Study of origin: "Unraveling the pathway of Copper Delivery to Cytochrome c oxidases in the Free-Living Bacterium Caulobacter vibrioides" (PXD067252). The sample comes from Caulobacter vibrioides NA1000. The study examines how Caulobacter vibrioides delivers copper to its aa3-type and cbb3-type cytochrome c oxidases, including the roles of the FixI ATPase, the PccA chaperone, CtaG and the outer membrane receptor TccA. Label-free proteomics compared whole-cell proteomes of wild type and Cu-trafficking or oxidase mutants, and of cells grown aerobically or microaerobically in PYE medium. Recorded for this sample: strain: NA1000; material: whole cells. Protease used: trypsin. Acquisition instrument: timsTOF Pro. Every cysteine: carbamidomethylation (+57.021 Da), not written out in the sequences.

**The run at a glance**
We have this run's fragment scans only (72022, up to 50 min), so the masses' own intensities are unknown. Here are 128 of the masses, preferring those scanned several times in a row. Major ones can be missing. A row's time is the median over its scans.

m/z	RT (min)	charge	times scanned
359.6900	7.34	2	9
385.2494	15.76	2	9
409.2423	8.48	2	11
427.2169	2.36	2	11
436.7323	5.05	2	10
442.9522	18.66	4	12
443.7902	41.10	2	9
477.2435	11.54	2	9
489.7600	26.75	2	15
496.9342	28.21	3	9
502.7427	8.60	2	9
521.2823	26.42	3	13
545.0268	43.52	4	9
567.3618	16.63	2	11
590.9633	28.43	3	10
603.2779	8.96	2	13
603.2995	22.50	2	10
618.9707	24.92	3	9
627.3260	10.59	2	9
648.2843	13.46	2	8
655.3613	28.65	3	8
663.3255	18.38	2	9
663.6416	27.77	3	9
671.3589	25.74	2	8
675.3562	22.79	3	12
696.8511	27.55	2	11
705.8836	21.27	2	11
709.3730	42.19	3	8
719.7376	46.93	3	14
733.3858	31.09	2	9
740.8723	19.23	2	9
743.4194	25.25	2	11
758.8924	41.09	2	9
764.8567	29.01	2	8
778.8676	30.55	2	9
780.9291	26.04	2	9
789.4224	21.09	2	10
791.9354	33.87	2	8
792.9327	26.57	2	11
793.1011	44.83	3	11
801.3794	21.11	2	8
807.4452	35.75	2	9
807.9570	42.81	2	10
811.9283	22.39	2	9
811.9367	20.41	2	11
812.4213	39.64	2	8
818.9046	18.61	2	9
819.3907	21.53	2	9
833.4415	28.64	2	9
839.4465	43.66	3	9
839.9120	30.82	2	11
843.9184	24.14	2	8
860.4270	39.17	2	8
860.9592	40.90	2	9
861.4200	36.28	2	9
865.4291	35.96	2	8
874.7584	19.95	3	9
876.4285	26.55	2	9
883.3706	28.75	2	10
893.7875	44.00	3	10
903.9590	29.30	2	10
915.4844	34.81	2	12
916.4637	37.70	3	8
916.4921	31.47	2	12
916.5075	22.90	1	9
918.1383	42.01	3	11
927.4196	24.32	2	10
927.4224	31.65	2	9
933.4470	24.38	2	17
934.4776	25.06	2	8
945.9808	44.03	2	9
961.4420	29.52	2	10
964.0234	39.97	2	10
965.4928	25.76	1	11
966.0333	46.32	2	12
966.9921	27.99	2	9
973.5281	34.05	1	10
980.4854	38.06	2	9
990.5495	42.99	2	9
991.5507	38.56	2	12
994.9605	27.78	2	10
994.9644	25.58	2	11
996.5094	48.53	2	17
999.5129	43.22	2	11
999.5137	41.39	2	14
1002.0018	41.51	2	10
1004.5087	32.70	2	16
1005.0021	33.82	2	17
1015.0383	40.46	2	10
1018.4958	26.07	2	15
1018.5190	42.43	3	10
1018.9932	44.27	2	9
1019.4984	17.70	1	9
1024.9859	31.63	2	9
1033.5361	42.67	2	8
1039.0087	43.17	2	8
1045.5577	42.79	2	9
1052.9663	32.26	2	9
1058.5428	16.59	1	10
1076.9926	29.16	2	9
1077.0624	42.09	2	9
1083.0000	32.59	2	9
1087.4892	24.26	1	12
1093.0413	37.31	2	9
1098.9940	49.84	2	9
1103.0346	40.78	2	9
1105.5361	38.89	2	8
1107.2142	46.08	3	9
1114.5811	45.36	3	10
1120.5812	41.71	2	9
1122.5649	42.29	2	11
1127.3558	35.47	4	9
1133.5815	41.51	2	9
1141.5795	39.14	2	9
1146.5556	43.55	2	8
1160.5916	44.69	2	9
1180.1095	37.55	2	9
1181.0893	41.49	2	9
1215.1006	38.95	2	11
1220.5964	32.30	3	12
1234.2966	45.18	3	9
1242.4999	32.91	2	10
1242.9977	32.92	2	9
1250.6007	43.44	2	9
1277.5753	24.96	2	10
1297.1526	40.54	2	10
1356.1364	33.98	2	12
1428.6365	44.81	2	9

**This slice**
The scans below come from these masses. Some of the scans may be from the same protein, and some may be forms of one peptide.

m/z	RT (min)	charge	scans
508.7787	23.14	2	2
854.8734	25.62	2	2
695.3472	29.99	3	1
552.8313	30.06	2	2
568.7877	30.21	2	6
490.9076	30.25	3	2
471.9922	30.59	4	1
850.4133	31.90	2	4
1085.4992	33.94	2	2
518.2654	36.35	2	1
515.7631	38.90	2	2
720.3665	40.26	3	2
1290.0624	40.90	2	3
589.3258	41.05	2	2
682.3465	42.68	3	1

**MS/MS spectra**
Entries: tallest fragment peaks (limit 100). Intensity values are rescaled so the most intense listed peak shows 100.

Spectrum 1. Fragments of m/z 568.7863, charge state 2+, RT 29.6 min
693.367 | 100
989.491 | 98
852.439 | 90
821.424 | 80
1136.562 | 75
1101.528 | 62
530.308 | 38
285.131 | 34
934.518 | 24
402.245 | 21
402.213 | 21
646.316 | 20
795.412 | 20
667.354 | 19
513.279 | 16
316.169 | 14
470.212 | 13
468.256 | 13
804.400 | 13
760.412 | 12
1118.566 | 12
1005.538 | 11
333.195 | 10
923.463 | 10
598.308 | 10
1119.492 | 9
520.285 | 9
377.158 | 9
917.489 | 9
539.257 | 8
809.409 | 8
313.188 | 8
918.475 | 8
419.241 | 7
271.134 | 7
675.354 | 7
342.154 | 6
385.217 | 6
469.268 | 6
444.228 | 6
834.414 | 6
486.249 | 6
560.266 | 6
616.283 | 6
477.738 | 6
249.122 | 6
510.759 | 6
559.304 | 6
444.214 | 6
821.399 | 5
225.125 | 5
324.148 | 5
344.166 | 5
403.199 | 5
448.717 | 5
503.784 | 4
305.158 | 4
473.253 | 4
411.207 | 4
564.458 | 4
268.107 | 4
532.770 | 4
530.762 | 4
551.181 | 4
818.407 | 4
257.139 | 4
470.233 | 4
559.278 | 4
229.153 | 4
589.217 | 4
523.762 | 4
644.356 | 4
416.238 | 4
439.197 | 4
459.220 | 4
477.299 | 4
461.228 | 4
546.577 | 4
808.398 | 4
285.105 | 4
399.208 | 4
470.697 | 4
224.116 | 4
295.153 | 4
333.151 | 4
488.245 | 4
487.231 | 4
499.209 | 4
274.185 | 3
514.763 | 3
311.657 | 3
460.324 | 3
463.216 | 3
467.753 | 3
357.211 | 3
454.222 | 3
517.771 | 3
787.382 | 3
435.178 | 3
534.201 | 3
Ion assignments: 419.241 (y3 +PFR), 520.285 (y4 +T), 667.354 (y5 +F), 795.412 (y6 +Q), 852.439 (y7 +G), 989.491 (y8 +H), 285.131 (b2 +FH), 342.154 (b3 +G), 470.212 (b4 +Q), 305.158 (y2-NH3), 402.213 (y3-NH3), 834.414 (y7-H2O), 486.249 (y8-H2O++), 324.148 (b3-H2O), 257.139 (a2), 560.266 (precursor-NH3++), 1136.562 (precursor)
Proposed sequence: FHGQFTPFR (99%)
Source protein: Methyltransferase (CCNA_01246, A0A0H3C7H4)

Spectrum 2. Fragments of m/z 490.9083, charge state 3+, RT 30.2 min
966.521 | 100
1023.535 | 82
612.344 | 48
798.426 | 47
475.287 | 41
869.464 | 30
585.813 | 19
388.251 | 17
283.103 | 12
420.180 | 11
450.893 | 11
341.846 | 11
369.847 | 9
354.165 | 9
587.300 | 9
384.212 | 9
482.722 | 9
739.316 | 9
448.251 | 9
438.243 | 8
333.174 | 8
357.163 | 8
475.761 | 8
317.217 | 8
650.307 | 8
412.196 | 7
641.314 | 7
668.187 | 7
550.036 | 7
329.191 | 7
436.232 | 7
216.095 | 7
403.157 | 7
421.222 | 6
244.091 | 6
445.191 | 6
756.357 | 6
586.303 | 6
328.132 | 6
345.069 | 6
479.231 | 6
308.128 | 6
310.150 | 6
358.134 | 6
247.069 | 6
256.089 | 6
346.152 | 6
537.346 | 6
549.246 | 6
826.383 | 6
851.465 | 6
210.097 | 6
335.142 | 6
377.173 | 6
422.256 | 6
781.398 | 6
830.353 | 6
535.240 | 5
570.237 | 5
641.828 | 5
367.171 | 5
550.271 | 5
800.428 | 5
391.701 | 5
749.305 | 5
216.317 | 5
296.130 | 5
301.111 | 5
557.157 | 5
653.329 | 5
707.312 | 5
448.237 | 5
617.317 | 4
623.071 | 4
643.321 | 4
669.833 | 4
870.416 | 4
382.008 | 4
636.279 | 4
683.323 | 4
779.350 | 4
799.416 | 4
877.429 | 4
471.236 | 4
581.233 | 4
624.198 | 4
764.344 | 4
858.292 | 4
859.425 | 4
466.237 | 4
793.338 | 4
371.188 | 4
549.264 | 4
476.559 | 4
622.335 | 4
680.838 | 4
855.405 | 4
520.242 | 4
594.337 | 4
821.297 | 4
Ion assignments: 317.217 (y3 +GLK), 388.251 (y4 +A), 475.287 (y5 +S), 612.344 (y6 +H), 798.426 (y7 +W), 869.464 (y8 +A), 966.521 (y9 +P), 1023.535 (y10 +G), 585.813 (y11++ +F), 301.111 (b4), 594.337 (y6-H2O), 781.398 (y7-NH3), 851.465 (y8-H2O), 641.314 (y12-H2O++), 669.833 (y13-H2O++), 283.103 (b4-H2O), 216.095 (int(SAG)), 244.091 (int(GGE)), 412.196 (int(GPAW)), 650.307 (int(PAWHSA))
Proposed sequence: GGGEFGPAWHSAGLK (99%)
Source protein: Serine protease, peptidase family S9A (CCNA_03802, A0A0H3CD87)

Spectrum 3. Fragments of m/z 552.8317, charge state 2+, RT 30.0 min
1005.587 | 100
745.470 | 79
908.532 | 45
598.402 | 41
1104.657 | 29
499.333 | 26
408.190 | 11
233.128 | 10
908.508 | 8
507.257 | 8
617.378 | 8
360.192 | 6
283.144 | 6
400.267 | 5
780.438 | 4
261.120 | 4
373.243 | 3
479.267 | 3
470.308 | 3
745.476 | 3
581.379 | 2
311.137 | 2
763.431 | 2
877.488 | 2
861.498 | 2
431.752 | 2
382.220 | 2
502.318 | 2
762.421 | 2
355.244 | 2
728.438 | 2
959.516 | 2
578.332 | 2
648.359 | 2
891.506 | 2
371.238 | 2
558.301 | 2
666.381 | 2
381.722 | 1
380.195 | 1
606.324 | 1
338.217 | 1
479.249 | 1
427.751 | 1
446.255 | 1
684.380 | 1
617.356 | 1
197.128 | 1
Ion assignments: 400.267 (y3 +RPK), 499.333 (y4 +V), 598.402 (y5 +V), 745.470 (y6 +F), 373.243 (y6++), 908.532 (y7 +Y), 1005.587 (y8 +P), 197.128 (b2 +VP), 360.192 (b3 +Y), 507.257 (b4 +F), 606.324 (b5 +V), 861.498 (b7 +VR), 581.379 (y5-NH3), 728.438 (y6-NH3), 891.506 (y7-NH3), 446.255 (y7-NH3++), 479.267 (a4), 578.332 (a5), 1104.657 (precursor), 233.128 (int(PY-CO)), 261.120 (int(PY)), 283.144 (int(YF-CO)), 311.137 (int(YF)), 355.244 (int(VVR)), 408.190 (int(PYF))
Proposed sequence: VPYFVVRPK (99%)
Source protein: Serine protease, peptidase family S9A (CCNA_03802, A0A0H3CD87)

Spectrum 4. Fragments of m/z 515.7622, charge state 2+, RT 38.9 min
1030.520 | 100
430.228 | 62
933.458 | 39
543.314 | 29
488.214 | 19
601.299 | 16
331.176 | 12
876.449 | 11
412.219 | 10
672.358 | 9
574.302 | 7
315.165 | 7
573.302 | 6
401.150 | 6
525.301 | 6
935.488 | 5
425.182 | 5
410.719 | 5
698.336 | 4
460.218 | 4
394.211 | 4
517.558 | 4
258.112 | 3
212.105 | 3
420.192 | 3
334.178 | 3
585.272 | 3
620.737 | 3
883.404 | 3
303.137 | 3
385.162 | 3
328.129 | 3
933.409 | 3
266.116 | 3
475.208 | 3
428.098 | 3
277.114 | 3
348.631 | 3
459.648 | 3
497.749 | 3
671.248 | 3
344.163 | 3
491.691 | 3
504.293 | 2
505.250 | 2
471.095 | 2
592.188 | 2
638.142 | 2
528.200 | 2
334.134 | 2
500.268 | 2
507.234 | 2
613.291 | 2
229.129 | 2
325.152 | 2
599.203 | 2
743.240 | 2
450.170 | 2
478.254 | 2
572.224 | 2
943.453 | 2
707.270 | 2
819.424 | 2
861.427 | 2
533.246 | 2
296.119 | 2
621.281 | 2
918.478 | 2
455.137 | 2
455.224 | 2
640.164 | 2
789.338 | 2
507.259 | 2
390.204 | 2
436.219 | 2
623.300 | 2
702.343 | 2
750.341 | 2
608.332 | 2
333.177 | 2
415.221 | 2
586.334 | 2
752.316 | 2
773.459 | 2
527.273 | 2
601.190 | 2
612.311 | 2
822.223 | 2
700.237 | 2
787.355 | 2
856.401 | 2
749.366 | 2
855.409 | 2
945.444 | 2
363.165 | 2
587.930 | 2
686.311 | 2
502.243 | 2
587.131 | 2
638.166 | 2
Ion assignments: 333.177 (y3 +EGK), 430.228 (y4 +P), 543.314 (y5 +L), 672.358 (y6 +E), 819.424 (y7 +F), 876.449 (y8 +G), 933.458 (y9 +G), 212.105 (b3 +PGG), 488.214 (b5 +FE), 601.299 (b6 +L), 315.165 (y3-H2O), 412.219 (y4-H2O), 525.301 (y5-H2O), 460.218 (a5), 573.302 (a6), 1030.520 (precursor), 390.204 (int(FEL))
Proposed sequence: PGGFELPEGK (99%)
Source protein: Serine protease, peptidase family S9A (CCNA_03802, A0A0H3CD87)

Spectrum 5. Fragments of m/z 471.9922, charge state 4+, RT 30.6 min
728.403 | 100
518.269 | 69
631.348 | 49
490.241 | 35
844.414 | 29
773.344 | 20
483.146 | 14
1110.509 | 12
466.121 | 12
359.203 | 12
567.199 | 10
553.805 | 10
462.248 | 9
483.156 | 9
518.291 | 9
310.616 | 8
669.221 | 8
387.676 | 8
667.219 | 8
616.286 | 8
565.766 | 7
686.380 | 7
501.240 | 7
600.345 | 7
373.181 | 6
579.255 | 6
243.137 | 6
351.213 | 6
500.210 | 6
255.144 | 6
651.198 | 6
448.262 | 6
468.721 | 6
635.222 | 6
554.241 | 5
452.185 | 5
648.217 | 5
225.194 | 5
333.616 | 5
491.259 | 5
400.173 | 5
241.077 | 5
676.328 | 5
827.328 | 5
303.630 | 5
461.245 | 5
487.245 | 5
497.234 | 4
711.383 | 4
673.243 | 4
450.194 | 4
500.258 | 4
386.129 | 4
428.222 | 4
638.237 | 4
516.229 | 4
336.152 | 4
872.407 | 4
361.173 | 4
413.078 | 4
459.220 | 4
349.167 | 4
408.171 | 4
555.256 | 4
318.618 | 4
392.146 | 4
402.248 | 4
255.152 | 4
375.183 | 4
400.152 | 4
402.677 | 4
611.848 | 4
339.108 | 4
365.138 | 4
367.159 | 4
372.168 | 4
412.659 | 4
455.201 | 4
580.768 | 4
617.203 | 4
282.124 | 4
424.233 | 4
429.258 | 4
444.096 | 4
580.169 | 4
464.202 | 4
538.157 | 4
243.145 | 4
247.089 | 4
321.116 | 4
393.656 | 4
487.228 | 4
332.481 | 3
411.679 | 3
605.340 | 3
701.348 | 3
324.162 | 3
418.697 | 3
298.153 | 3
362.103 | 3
Ion assignments: none
Proposed sequence: unassigned

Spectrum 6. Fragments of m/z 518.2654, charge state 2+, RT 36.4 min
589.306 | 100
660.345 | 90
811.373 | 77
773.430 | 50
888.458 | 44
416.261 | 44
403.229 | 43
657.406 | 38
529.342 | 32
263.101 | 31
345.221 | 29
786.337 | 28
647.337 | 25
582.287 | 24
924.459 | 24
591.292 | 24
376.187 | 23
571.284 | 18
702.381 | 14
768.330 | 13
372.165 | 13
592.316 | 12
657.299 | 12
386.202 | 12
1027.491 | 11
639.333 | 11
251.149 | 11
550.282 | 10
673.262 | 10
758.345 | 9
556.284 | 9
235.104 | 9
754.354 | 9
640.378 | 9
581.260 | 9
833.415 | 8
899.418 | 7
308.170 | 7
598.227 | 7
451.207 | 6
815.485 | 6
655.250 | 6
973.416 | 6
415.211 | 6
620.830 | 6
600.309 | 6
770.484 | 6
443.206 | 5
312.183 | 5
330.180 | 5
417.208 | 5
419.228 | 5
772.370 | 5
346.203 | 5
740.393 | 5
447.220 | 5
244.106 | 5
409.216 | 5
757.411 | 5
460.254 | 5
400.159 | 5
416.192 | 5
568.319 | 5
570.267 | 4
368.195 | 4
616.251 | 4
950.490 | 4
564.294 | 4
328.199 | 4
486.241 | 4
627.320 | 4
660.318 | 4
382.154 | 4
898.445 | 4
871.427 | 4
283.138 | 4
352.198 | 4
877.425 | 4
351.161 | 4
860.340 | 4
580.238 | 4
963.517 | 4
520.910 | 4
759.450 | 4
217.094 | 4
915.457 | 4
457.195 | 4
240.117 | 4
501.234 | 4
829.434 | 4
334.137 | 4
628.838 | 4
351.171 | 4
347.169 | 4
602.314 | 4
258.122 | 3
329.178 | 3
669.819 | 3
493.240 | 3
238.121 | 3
Ion assignments: 346.203 (y3 +QAK), 403.229 (y4 +G), 589.306 (y5 +W), 660.345 (y6 +A), 773.430 (y7 +L), 888.458 (y8 +D), 263.101 (b2 +FD), 376.187 (b3 +L), 447.220 (b4 +A), 328.199 (y3-H2O), 329.178 (y3-NH3), 386.202 (y4-NH3), 235.104 (a2), 419.228 (a4), 372.165 (int(WGQ)), 443.206 (int(AWGQ))
Proposed sequence: FDLAWGQAK (99%)
Source protein: Methyltransferase (CCNA_01246, A0A0H3C7H4)

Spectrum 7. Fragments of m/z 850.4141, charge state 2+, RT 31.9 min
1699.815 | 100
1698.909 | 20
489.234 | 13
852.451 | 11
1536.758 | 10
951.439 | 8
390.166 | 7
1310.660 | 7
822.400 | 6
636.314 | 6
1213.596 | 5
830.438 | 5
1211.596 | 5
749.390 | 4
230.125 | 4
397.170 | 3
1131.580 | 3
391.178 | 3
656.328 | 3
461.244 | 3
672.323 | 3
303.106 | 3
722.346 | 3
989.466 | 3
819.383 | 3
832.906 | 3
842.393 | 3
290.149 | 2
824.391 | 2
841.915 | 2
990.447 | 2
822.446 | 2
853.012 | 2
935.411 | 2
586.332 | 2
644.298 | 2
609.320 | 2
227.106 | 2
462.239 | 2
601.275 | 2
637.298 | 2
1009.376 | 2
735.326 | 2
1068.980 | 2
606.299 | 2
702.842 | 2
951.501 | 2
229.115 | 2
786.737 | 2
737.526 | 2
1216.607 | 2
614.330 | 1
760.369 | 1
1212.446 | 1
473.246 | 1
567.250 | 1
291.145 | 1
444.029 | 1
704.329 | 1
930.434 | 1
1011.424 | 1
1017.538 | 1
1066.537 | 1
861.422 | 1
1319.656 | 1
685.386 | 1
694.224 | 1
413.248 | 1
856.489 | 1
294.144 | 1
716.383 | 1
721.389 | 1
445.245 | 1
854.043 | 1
Ion assignments: 290.149 (y2 +DR), 822.400 (y7), 951.439 (y8 +E), 1211.596 (y10 +FI), 606.299 (y10++), 1310.660 (y11 +V), 1536.758 (y13 +PE), 390.166 (b3 +YPE), 489.234 (b4 +V), 636.314 (b5 +F), 749.390 (b6 +I), 704.329 (y6-NH3), 760.369 (y13-NH3++), 461.244 (a4), 721.389 (a6), 841.915 (precursor-NH3++), 1699.815 (precursor)
Proposed sequence: YPEVFIETSTKDDR (99%)
Source protein: Serine protease, peptidase family S9A (CCNA_03802, A0A0H3CD87)

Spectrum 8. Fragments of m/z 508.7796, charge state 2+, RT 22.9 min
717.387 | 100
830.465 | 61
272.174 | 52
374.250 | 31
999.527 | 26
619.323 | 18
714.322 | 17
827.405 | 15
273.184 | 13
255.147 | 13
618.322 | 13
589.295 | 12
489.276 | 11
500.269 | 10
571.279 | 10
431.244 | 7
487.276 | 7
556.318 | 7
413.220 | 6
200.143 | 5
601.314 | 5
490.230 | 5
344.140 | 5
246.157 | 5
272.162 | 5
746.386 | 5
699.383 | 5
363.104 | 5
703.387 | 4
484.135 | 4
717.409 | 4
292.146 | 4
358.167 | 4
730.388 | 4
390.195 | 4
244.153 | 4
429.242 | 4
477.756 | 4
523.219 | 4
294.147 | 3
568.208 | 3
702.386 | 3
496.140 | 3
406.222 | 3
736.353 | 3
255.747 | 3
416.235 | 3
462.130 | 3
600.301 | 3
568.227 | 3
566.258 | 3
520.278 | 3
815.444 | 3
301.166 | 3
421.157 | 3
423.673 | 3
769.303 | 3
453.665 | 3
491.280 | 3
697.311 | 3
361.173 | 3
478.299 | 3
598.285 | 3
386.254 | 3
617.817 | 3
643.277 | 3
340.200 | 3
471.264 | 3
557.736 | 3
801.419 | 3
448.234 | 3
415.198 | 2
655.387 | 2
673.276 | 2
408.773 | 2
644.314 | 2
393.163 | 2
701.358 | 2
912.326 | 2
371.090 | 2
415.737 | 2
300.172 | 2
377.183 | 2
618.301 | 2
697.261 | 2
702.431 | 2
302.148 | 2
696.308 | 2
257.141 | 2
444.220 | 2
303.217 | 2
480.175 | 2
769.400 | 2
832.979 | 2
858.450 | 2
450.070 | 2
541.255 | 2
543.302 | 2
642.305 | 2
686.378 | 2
Ion assignments: 303.217 (y2 +RK), 374.250 (y3 +A), 489.276 (y4 +D), 618.322 (y5 +E), 717.387 (y6 +V), 830.465 (y7 +I), 415.737 (y7++), 300.172 (b2 +WI), 471.264 (y4-H2O), 600.301 (y5-H2O), 699.383 (y6-H2O), 272.174 (a2), 500.269 (precursor-NH3++)
Proposed sequence: WIVEDARK (99%)
Source protein: Methyltransferase (CCNA_01246, A0A0H3C7H4)

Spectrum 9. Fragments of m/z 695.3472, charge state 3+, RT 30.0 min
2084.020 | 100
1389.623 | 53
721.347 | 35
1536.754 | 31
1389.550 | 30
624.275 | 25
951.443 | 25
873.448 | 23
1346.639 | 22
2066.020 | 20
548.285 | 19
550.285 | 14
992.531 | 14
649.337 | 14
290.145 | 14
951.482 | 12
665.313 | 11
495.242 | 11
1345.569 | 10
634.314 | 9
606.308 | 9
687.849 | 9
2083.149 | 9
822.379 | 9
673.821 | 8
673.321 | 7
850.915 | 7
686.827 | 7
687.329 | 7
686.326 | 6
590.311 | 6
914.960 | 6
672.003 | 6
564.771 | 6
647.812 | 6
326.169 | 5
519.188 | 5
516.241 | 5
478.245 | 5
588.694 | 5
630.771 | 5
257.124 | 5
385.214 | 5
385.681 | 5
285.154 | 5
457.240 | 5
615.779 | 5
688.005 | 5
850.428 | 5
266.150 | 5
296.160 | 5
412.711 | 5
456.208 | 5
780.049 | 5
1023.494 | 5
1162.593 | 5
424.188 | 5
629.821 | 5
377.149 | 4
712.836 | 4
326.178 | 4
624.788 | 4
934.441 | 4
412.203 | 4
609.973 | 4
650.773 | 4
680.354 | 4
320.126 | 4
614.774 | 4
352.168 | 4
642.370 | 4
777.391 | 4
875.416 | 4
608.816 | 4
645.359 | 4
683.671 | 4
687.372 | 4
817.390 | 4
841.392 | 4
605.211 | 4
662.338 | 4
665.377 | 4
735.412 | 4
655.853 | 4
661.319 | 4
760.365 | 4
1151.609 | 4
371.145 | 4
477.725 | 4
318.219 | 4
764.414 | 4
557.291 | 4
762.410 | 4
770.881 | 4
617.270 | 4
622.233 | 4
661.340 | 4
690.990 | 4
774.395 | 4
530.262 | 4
Relative to scan 7, this peptide measures about 384.21 Da heavier. Recurring here: that scan's y2, y8, y10++ and y13. Moved by the same mass: that scan's b4 to 873.448 (b8 here).
Ion assignments: 290.145 (y2 +DR), 634.314 (y5 +TKD), 721.347 (y6 +S), 822.379 (y7 +T), 951.443 (y8 +E), 606.308 (y10++ +FI), 1536.754 (y13 +PEV), 850.428 (y14++ +Y), 609.973 (y15+++ +K), 257.124 (b3 +AGQ), 385.214 (b4 +K), 548.285 (b5 +Y), 873.448 (b8 +PEV), 516.241 (y4-NH3), 352.168 (y6-H2O++), 760.365 (y13-NH3++), 841.392 (y14-H2O++), 530.262 (b5-H2O), 1346.639 (b12-NH3), 2084.020 (precursor), 326.169 (int(PEV))
Proposed sequence: AGQKYPEVFIETSTKDDR (99%)
Source protein: Serine protease, peptidase family S9A (CCNA_03802, A0A0H3CD87)

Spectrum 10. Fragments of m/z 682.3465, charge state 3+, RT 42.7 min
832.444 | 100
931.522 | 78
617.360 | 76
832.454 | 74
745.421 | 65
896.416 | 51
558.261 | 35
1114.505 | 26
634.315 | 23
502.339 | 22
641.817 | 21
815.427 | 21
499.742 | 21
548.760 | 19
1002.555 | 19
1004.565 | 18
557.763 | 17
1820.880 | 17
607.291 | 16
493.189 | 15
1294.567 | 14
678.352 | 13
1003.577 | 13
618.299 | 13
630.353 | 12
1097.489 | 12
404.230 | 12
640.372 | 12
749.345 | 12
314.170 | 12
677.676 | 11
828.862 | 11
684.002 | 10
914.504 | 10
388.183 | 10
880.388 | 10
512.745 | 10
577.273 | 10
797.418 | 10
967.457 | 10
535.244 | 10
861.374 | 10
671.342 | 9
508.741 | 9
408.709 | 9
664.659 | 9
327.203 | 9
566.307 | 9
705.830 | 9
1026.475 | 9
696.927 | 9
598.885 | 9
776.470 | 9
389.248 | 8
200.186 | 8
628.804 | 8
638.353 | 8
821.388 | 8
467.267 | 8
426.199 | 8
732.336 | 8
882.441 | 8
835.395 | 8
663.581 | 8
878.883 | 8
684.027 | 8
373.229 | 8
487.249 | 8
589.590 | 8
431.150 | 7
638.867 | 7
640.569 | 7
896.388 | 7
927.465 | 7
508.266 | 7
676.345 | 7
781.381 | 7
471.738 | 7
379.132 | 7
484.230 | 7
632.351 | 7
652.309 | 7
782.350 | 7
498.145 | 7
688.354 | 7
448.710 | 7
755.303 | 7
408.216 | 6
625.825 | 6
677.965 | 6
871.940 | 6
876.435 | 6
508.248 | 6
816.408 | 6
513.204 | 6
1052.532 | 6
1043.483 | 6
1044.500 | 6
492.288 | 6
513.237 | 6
Ion assignments: 389.248 (y3 +ITR), 502.339 (y4 +L), 617.360 (y5 +D), 745.421 (y6 +Q), 832.454 (y7 +S), 931.522 (y8 +V), 1002.555 (y9 +A), 634.315 (b5), 749.345 (b6 +D), 896.416 (b7 +F), 448.710 (b7++), 1043.483 (b8 +F), 1114.505 (b9 +A), 557.763 (b9++), 607.291 (b10++ +V), 815.427 (y7-NH3), 408.216 (y7-NH3++), 914.504 (y8-NH3), 566.307 (y10-H2O++), 513.237 (b8-H2O++), 1097.489 (b9-NH3), 548.760 (b9-H2O++), 641.817 (b11-H2O++), 705.830 (b12-H2O++), 876.435 (b15-H2O++), 927.465 (b16-NH3++), 676.345 (precursor-H2O+++), 493.189 (int(VYDD))
Proposed sequence: QKVYDDFFAVSQDLITR (99%)
Source protein: Serine protease, peptidase family S9A (CCNA_03802, A0A0H3CD87)

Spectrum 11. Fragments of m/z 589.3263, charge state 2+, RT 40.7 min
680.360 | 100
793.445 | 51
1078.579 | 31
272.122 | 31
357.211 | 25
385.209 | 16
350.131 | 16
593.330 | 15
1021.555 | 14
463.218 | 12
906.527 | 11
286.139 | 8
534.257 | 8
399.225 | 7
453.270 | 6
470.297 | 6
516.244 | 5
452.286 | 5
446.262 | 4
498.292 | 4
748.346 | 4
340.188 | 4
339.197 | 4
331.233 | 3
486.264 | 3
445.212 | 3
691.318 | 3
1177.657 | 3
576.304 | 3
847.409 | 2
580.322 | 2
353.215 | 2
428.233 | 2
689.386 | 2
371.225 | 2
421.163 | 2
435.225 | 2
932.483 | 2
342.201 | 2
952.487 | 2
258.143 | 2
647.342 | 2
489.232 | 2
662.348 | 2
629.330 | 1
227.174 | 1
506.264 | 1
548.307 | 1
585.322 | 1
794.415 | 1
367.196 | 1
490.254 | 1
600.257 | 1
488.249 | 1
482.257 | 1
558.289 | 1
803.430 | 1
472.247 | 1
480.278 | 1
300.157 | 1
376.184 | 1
Ion assignments: 331.233 (y3 +LAK), 446.262 (y4 +D), 593.330 (y5 +F), 680.360 (y6 +S), 793.445 (y7 +I), 906.527 (y8 +L), 1021.555 (y9 +D), 1078.579 (y10 +G), 272.122 (b3 +VGD), 385.209 (b4 +L), 498.292 (b5 +I), 585.322 (b6 +S), 847.409 (b8 +FD), 576.304 (y5-NH3), 662.348 (y6-H2O), 367.196 (b4-H2O), 480.278 (b5-H2O), 357.211 (a4), 470.297 (a5), 580.322 (precursor-H2O++), 227.174 (int(LI)), 286.139 (int(GDL)), 300.157 (int(DLA)), 342.201 (int(DLI)), 350.131 (int(SFD)), 376.184 (int(FDL)), 399.225 (int(GDLI)), 463.218 (int(ISFD))
Proposed sequence: VGDLISFDLAK (99%)
Source protein: Serine protease, peptidase family S9A (CCNA_03802, A0A0H3CD87)

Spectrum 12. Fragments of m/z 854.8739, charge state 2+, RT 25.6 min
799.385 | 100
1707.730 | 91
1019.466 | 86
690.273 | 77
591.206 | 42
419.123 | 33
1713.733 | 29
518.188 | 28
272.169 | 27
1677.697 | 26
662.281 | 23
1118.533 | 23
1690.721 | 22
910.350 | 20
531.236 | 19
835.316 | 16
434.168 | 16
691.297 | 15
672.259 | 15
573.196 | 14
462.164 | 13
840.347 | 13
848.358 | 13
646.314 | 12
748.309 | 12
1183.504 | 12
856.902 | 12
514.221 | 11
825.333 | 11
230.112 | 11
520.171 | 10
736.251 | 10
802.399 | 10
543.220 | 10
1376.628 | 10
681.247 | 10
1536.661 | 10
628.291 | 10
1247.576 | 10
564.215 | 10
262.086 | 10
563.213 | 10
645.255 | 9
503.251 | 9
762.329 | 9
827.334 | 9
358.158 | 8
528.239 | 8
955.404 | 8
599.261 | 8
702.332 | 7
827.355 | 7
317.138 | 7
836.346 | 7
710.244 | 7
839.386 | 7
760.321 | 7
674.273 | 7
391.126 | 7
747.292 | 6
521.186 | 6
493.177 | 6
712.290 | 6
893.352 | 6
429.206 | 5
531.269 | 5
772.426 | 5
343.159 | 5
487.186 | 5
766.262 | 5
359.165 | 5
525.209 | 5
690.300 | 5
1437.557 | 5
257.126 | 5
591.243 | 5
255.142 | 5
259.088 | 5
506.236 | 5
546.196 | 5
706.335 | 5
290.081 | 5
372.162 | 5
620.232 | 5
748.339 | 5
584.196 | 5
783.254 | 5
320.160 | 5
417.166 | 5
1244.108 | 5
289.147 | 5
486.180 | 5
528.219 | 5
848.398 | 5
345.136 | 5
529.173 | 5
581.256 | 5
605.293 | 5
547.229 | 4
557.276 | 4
Ion assignments: 272.169 (y2 +PR), 531.269 (y4 +CV), 702.332 (y6 +GN), 799.385 (y7 +P), 1019.466 (y9 +YG), 1118.533 (y10 +V), 1247.576 (y11 +E), 1376.628 (y12 +E), 1536.661 (y13 +C), 462.164 (b4), 591.206 (b5 +E), 690.273 (b6 +V), 910.350 (b8 +YG), 1437.557 (b13), 255.142 (y2-NH3), 628.291 (y5-NH3), 839.386 (y8-NH3), 760.321 (y13-NH3++), 573.196 (b5-H2O), 672.259 (b6-H2O), 835.316 (b7-H2O), 434.168 (a4), 563.213 (a5), 662.281 (a6), 320.160 (int(VYG)), 358.158 (int(EEV)), 391.126 (int(TCE)), 419.123 (int(CEE)), 518.188 (int(CEEV)), 520.171 (int(TCEE)), 528.219 (int(PGNCV))
Proposed sequence: ATCEEVYGPGNCVPR (99%)
Source protein: Conserved hypothetical membrane protein (CCNA_02451, A0A0H3CAP1)

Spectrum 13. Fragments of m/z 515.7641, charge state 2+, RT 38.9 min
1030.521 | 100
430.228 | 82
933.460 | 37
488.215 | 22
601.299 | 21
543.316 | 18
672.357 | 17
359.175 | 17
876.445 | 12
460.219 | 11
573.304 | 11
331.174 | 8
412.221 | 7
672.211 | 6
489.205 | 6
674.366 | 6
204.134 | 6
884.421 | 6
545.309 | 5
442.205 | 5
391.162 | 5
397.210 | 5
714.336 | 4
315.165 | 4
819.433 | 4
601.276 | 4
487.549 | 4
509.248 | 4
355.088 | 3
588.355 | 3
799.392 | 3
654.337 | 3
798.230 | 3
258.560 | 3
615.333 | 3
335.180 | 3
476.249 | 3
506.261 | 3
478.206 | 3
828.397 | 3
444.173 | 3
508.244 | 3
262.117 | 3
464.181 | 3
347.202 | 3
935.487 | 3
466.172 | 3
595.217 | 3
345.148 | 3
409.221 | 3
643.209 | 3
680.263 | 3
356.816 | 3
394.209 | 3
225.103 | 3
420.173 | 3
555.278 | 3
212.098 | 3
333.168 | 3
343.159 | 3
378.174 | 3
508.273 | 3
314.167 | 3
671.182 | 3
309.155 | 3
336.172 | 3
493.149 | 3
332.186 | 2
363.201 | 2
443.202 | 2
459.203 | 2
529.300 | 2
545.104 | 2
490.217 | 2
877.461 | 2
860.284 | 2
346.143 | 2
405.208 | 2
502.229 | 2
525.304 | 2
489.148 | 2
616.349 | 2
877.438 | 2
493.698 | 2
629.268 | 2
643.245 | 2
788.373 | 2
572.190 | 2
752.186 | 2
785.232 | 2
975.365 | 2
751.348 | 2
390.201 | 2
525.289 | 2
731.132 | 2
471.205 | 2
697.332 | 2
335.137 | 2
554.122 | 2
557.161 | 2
The same precursor as scan 4 and at about the same time. The peaks in common include scan 4's b5, b6, y4, y5, y6, y7, y8 and y9.
Ion assignments: 204.134 (y2 +GK), 430.228 (y4 +PE), 543.316 (y5 +L), 672.357 (y6 +E), 819.433 (y7 +F), 876.445 (y8 +G), 933.460 (y9 +G), 359.175 (b4), 488.215 (b5 +E), 601.299 (b6 +L), 884.421 (b9 +PEG), 315.165 (y3-H2O), 412.221 (y4-H2O), 525.304 (y5-H2O), 654.337 (y6-H2O), 331.174 (a4), 460.219 (a5), 573.304 (a6), 1030.521 (precursor), 262.117 (int(GGF)), 390.201 (int(FEL)), 391.162 (int(GGFE)), 397.210 (int(LPEG))
Proposed sequence: PGGFELPEGK (99%)
Source protein: Serine protease, peptidase family S9A (CCNA_03802, A0A0H3CD87)

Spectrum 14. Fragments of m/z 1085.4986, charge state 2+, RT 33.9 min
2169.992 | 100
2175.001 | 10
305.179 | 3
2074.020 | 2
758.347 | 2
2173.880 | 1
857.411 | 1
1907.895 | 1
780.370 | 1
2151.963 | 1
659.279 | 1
Ion assignments: 305.179 (y3 +GTK), 780.370 (y8), 1907.895 (y18), 659.279 (b6), 758.347 (b7 +V), 857.411 (b8 +V), 2169.992 (precursor)
Proposed sequence: FDASTHVVEQFEATSTDGTK (90%)
Source protein: Serine protease, peptidase family S9A (CCNA_03802, A0A0H3CD87)

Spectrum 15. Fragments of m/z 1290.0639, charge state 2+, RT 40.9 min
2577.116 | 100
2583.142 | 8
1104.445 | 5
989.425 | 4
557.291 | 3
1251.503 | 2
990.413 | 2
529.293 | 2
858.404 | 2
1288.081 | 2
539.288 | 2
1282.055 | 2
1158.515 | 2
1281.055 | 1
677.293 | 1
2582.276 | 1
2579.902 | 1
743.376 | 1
Ion assignments: 989.425 (y9), 1104.445 (y10 +D), 1251.503 (y11 +F), 557.291 (b5), 743.376 (b6 +W), 858.404 (b7 +D), 1158.515 (b10 +NAD), 539.288 (b5-H2O), 1281.055 (precursor-H2O++)
Proposed sequence: LDQTVWDNADAVFDPTDEDEAGR (90%)
Source protein: Methyltransferase (CCNA_01246, A0A0H3C7H4)

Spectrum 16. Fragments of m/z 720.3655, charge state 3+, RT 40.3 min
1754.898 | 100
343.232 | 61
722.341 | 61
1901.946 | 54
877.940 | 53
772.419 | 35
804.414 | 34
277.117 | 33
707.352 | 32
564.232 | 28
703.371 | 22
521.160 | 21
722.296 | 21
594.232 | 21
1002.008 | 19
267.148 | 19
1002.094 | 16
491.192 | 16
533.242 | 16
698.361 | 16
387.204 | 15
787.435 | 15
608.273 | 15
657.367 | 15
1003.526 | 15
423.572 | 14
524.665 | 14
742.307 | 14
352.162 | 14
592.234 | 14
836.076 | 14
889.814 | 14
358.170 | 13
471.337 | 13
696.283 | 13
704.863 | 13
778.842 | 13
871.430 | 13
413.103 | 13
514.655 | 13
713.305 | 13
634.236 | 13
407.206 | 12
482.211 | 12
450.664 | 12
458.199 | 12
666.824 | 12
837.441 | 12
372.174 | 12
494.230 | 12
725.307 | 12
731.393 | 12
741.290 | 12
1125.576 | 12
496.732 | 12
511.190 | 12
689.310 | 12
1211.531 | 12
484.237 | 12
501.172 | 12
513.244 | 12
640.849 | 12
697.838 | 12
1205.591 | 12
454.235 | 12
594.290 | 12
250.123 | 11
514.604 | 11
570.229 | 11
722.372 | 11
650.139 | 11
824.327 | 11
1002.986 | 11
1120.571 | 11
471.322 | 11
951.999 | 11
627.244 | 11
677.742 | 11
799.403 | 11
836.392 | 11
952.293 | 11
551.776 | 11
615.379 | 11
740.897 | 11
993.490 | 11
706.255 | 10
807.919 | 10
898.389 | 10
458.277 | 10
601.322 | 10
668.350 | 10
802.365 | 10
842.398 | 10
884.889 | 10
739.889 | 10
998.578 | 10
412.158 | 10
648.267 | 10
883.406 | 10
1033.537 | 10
Ion assignments: 343.232 (y3 +PVK), 471.322 (y4 +K), 772.419 (y7 +EGD), 998.578 (y9 +LI), 739.889 (y13++), 804.414 (y14++ +E), 1754.898 (y15 +F), 877.940 (y15++), 1901.946 (y16 +F), 1002.008 (y17++ +T), 993.490 (y17-NH3++), 387.204 (b4-H2O)
Proposed sequence: GVTFFESETYLIEGDKPVK (99%)
Source protein: Serine protease, peptidase family S9A (CCNA_03802, A0A0H3CD87)

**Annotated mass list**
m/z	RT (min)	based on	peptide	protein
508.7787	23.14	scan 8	WIVEDARK	Methyltransferase (A0A0H3C7H4)
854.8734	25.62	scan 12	ATCEEVYGPGNCVPR	Conserved hypothetical membrane protein (A0A0H3CAP1)
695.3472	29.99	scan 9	AGQKYPEVFIETSTKDDR	Serine protease, peptidase family S9A (A0A0H3CD87)
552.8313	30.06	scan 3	VPYFVVRPK	Serine protease, peptidase family S9A (A0A0H3CD87)
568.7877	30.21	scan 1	FHGQFTPFR	Methyltransferase (A0A0H3C7H4)
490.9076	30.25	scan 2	GGGEFGPAWHSAGLK	Serine protease, peptidase family S9A (A0A0H3CD87)
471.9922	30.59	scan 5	unknown	-
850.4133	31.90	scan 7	YPEVFIETSTKDDR	Serine protease, peptidase family S9A (A0A0H3CD87)
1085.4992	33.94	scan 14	FDASTHVVEQFEATSTDGTK	Serine protease, peptidase family S9A (A0A0H3CD87)
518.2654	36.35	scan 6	FDLAWGQAK	Methyltransferase (A0A0H3C7H4)
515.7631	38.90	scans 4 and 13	PGGFELPEGK	Serine protease, peptidase family S9A (A0A0H3CD87)
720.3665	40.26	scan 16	GVTFFESETYLIEGDKPVK	Serine protease, peptidase family S9A (A0A0H3CD87)
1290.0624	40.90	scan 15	LDQTVWDNADAVFDPTDEDEAGR	Methyltransferase (A0A0H3C7H4)
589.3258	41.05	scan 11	VGDLISFDLAK	Serine protease, peptidase family S9A (A0A0H3CD87)
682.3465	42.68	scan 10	QKVYDDFFAVSQDLITR	Serine protease, peptidase family S9A (A0A0H3CD87)

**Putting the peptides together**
- Scans 1, 6, 8 and 15: 4 peptides of Methyltransferase (CCNA_01246, A0A0H3C7H4). These scans cover residues 52-74, 85-102 and 184-191 of its 303 residues.
- Scans 2, 3, 4, 7, 9, 10, 11, 13, 14 and 16: 9 peptides of Serine protease, peptidase family S9A (CCNA_03802, A0A0H3CD87). These scans cover residues 196-205, 281-299, 331-341, 453-481, 529-543, 547-563 and 645-662 of its 718 residues.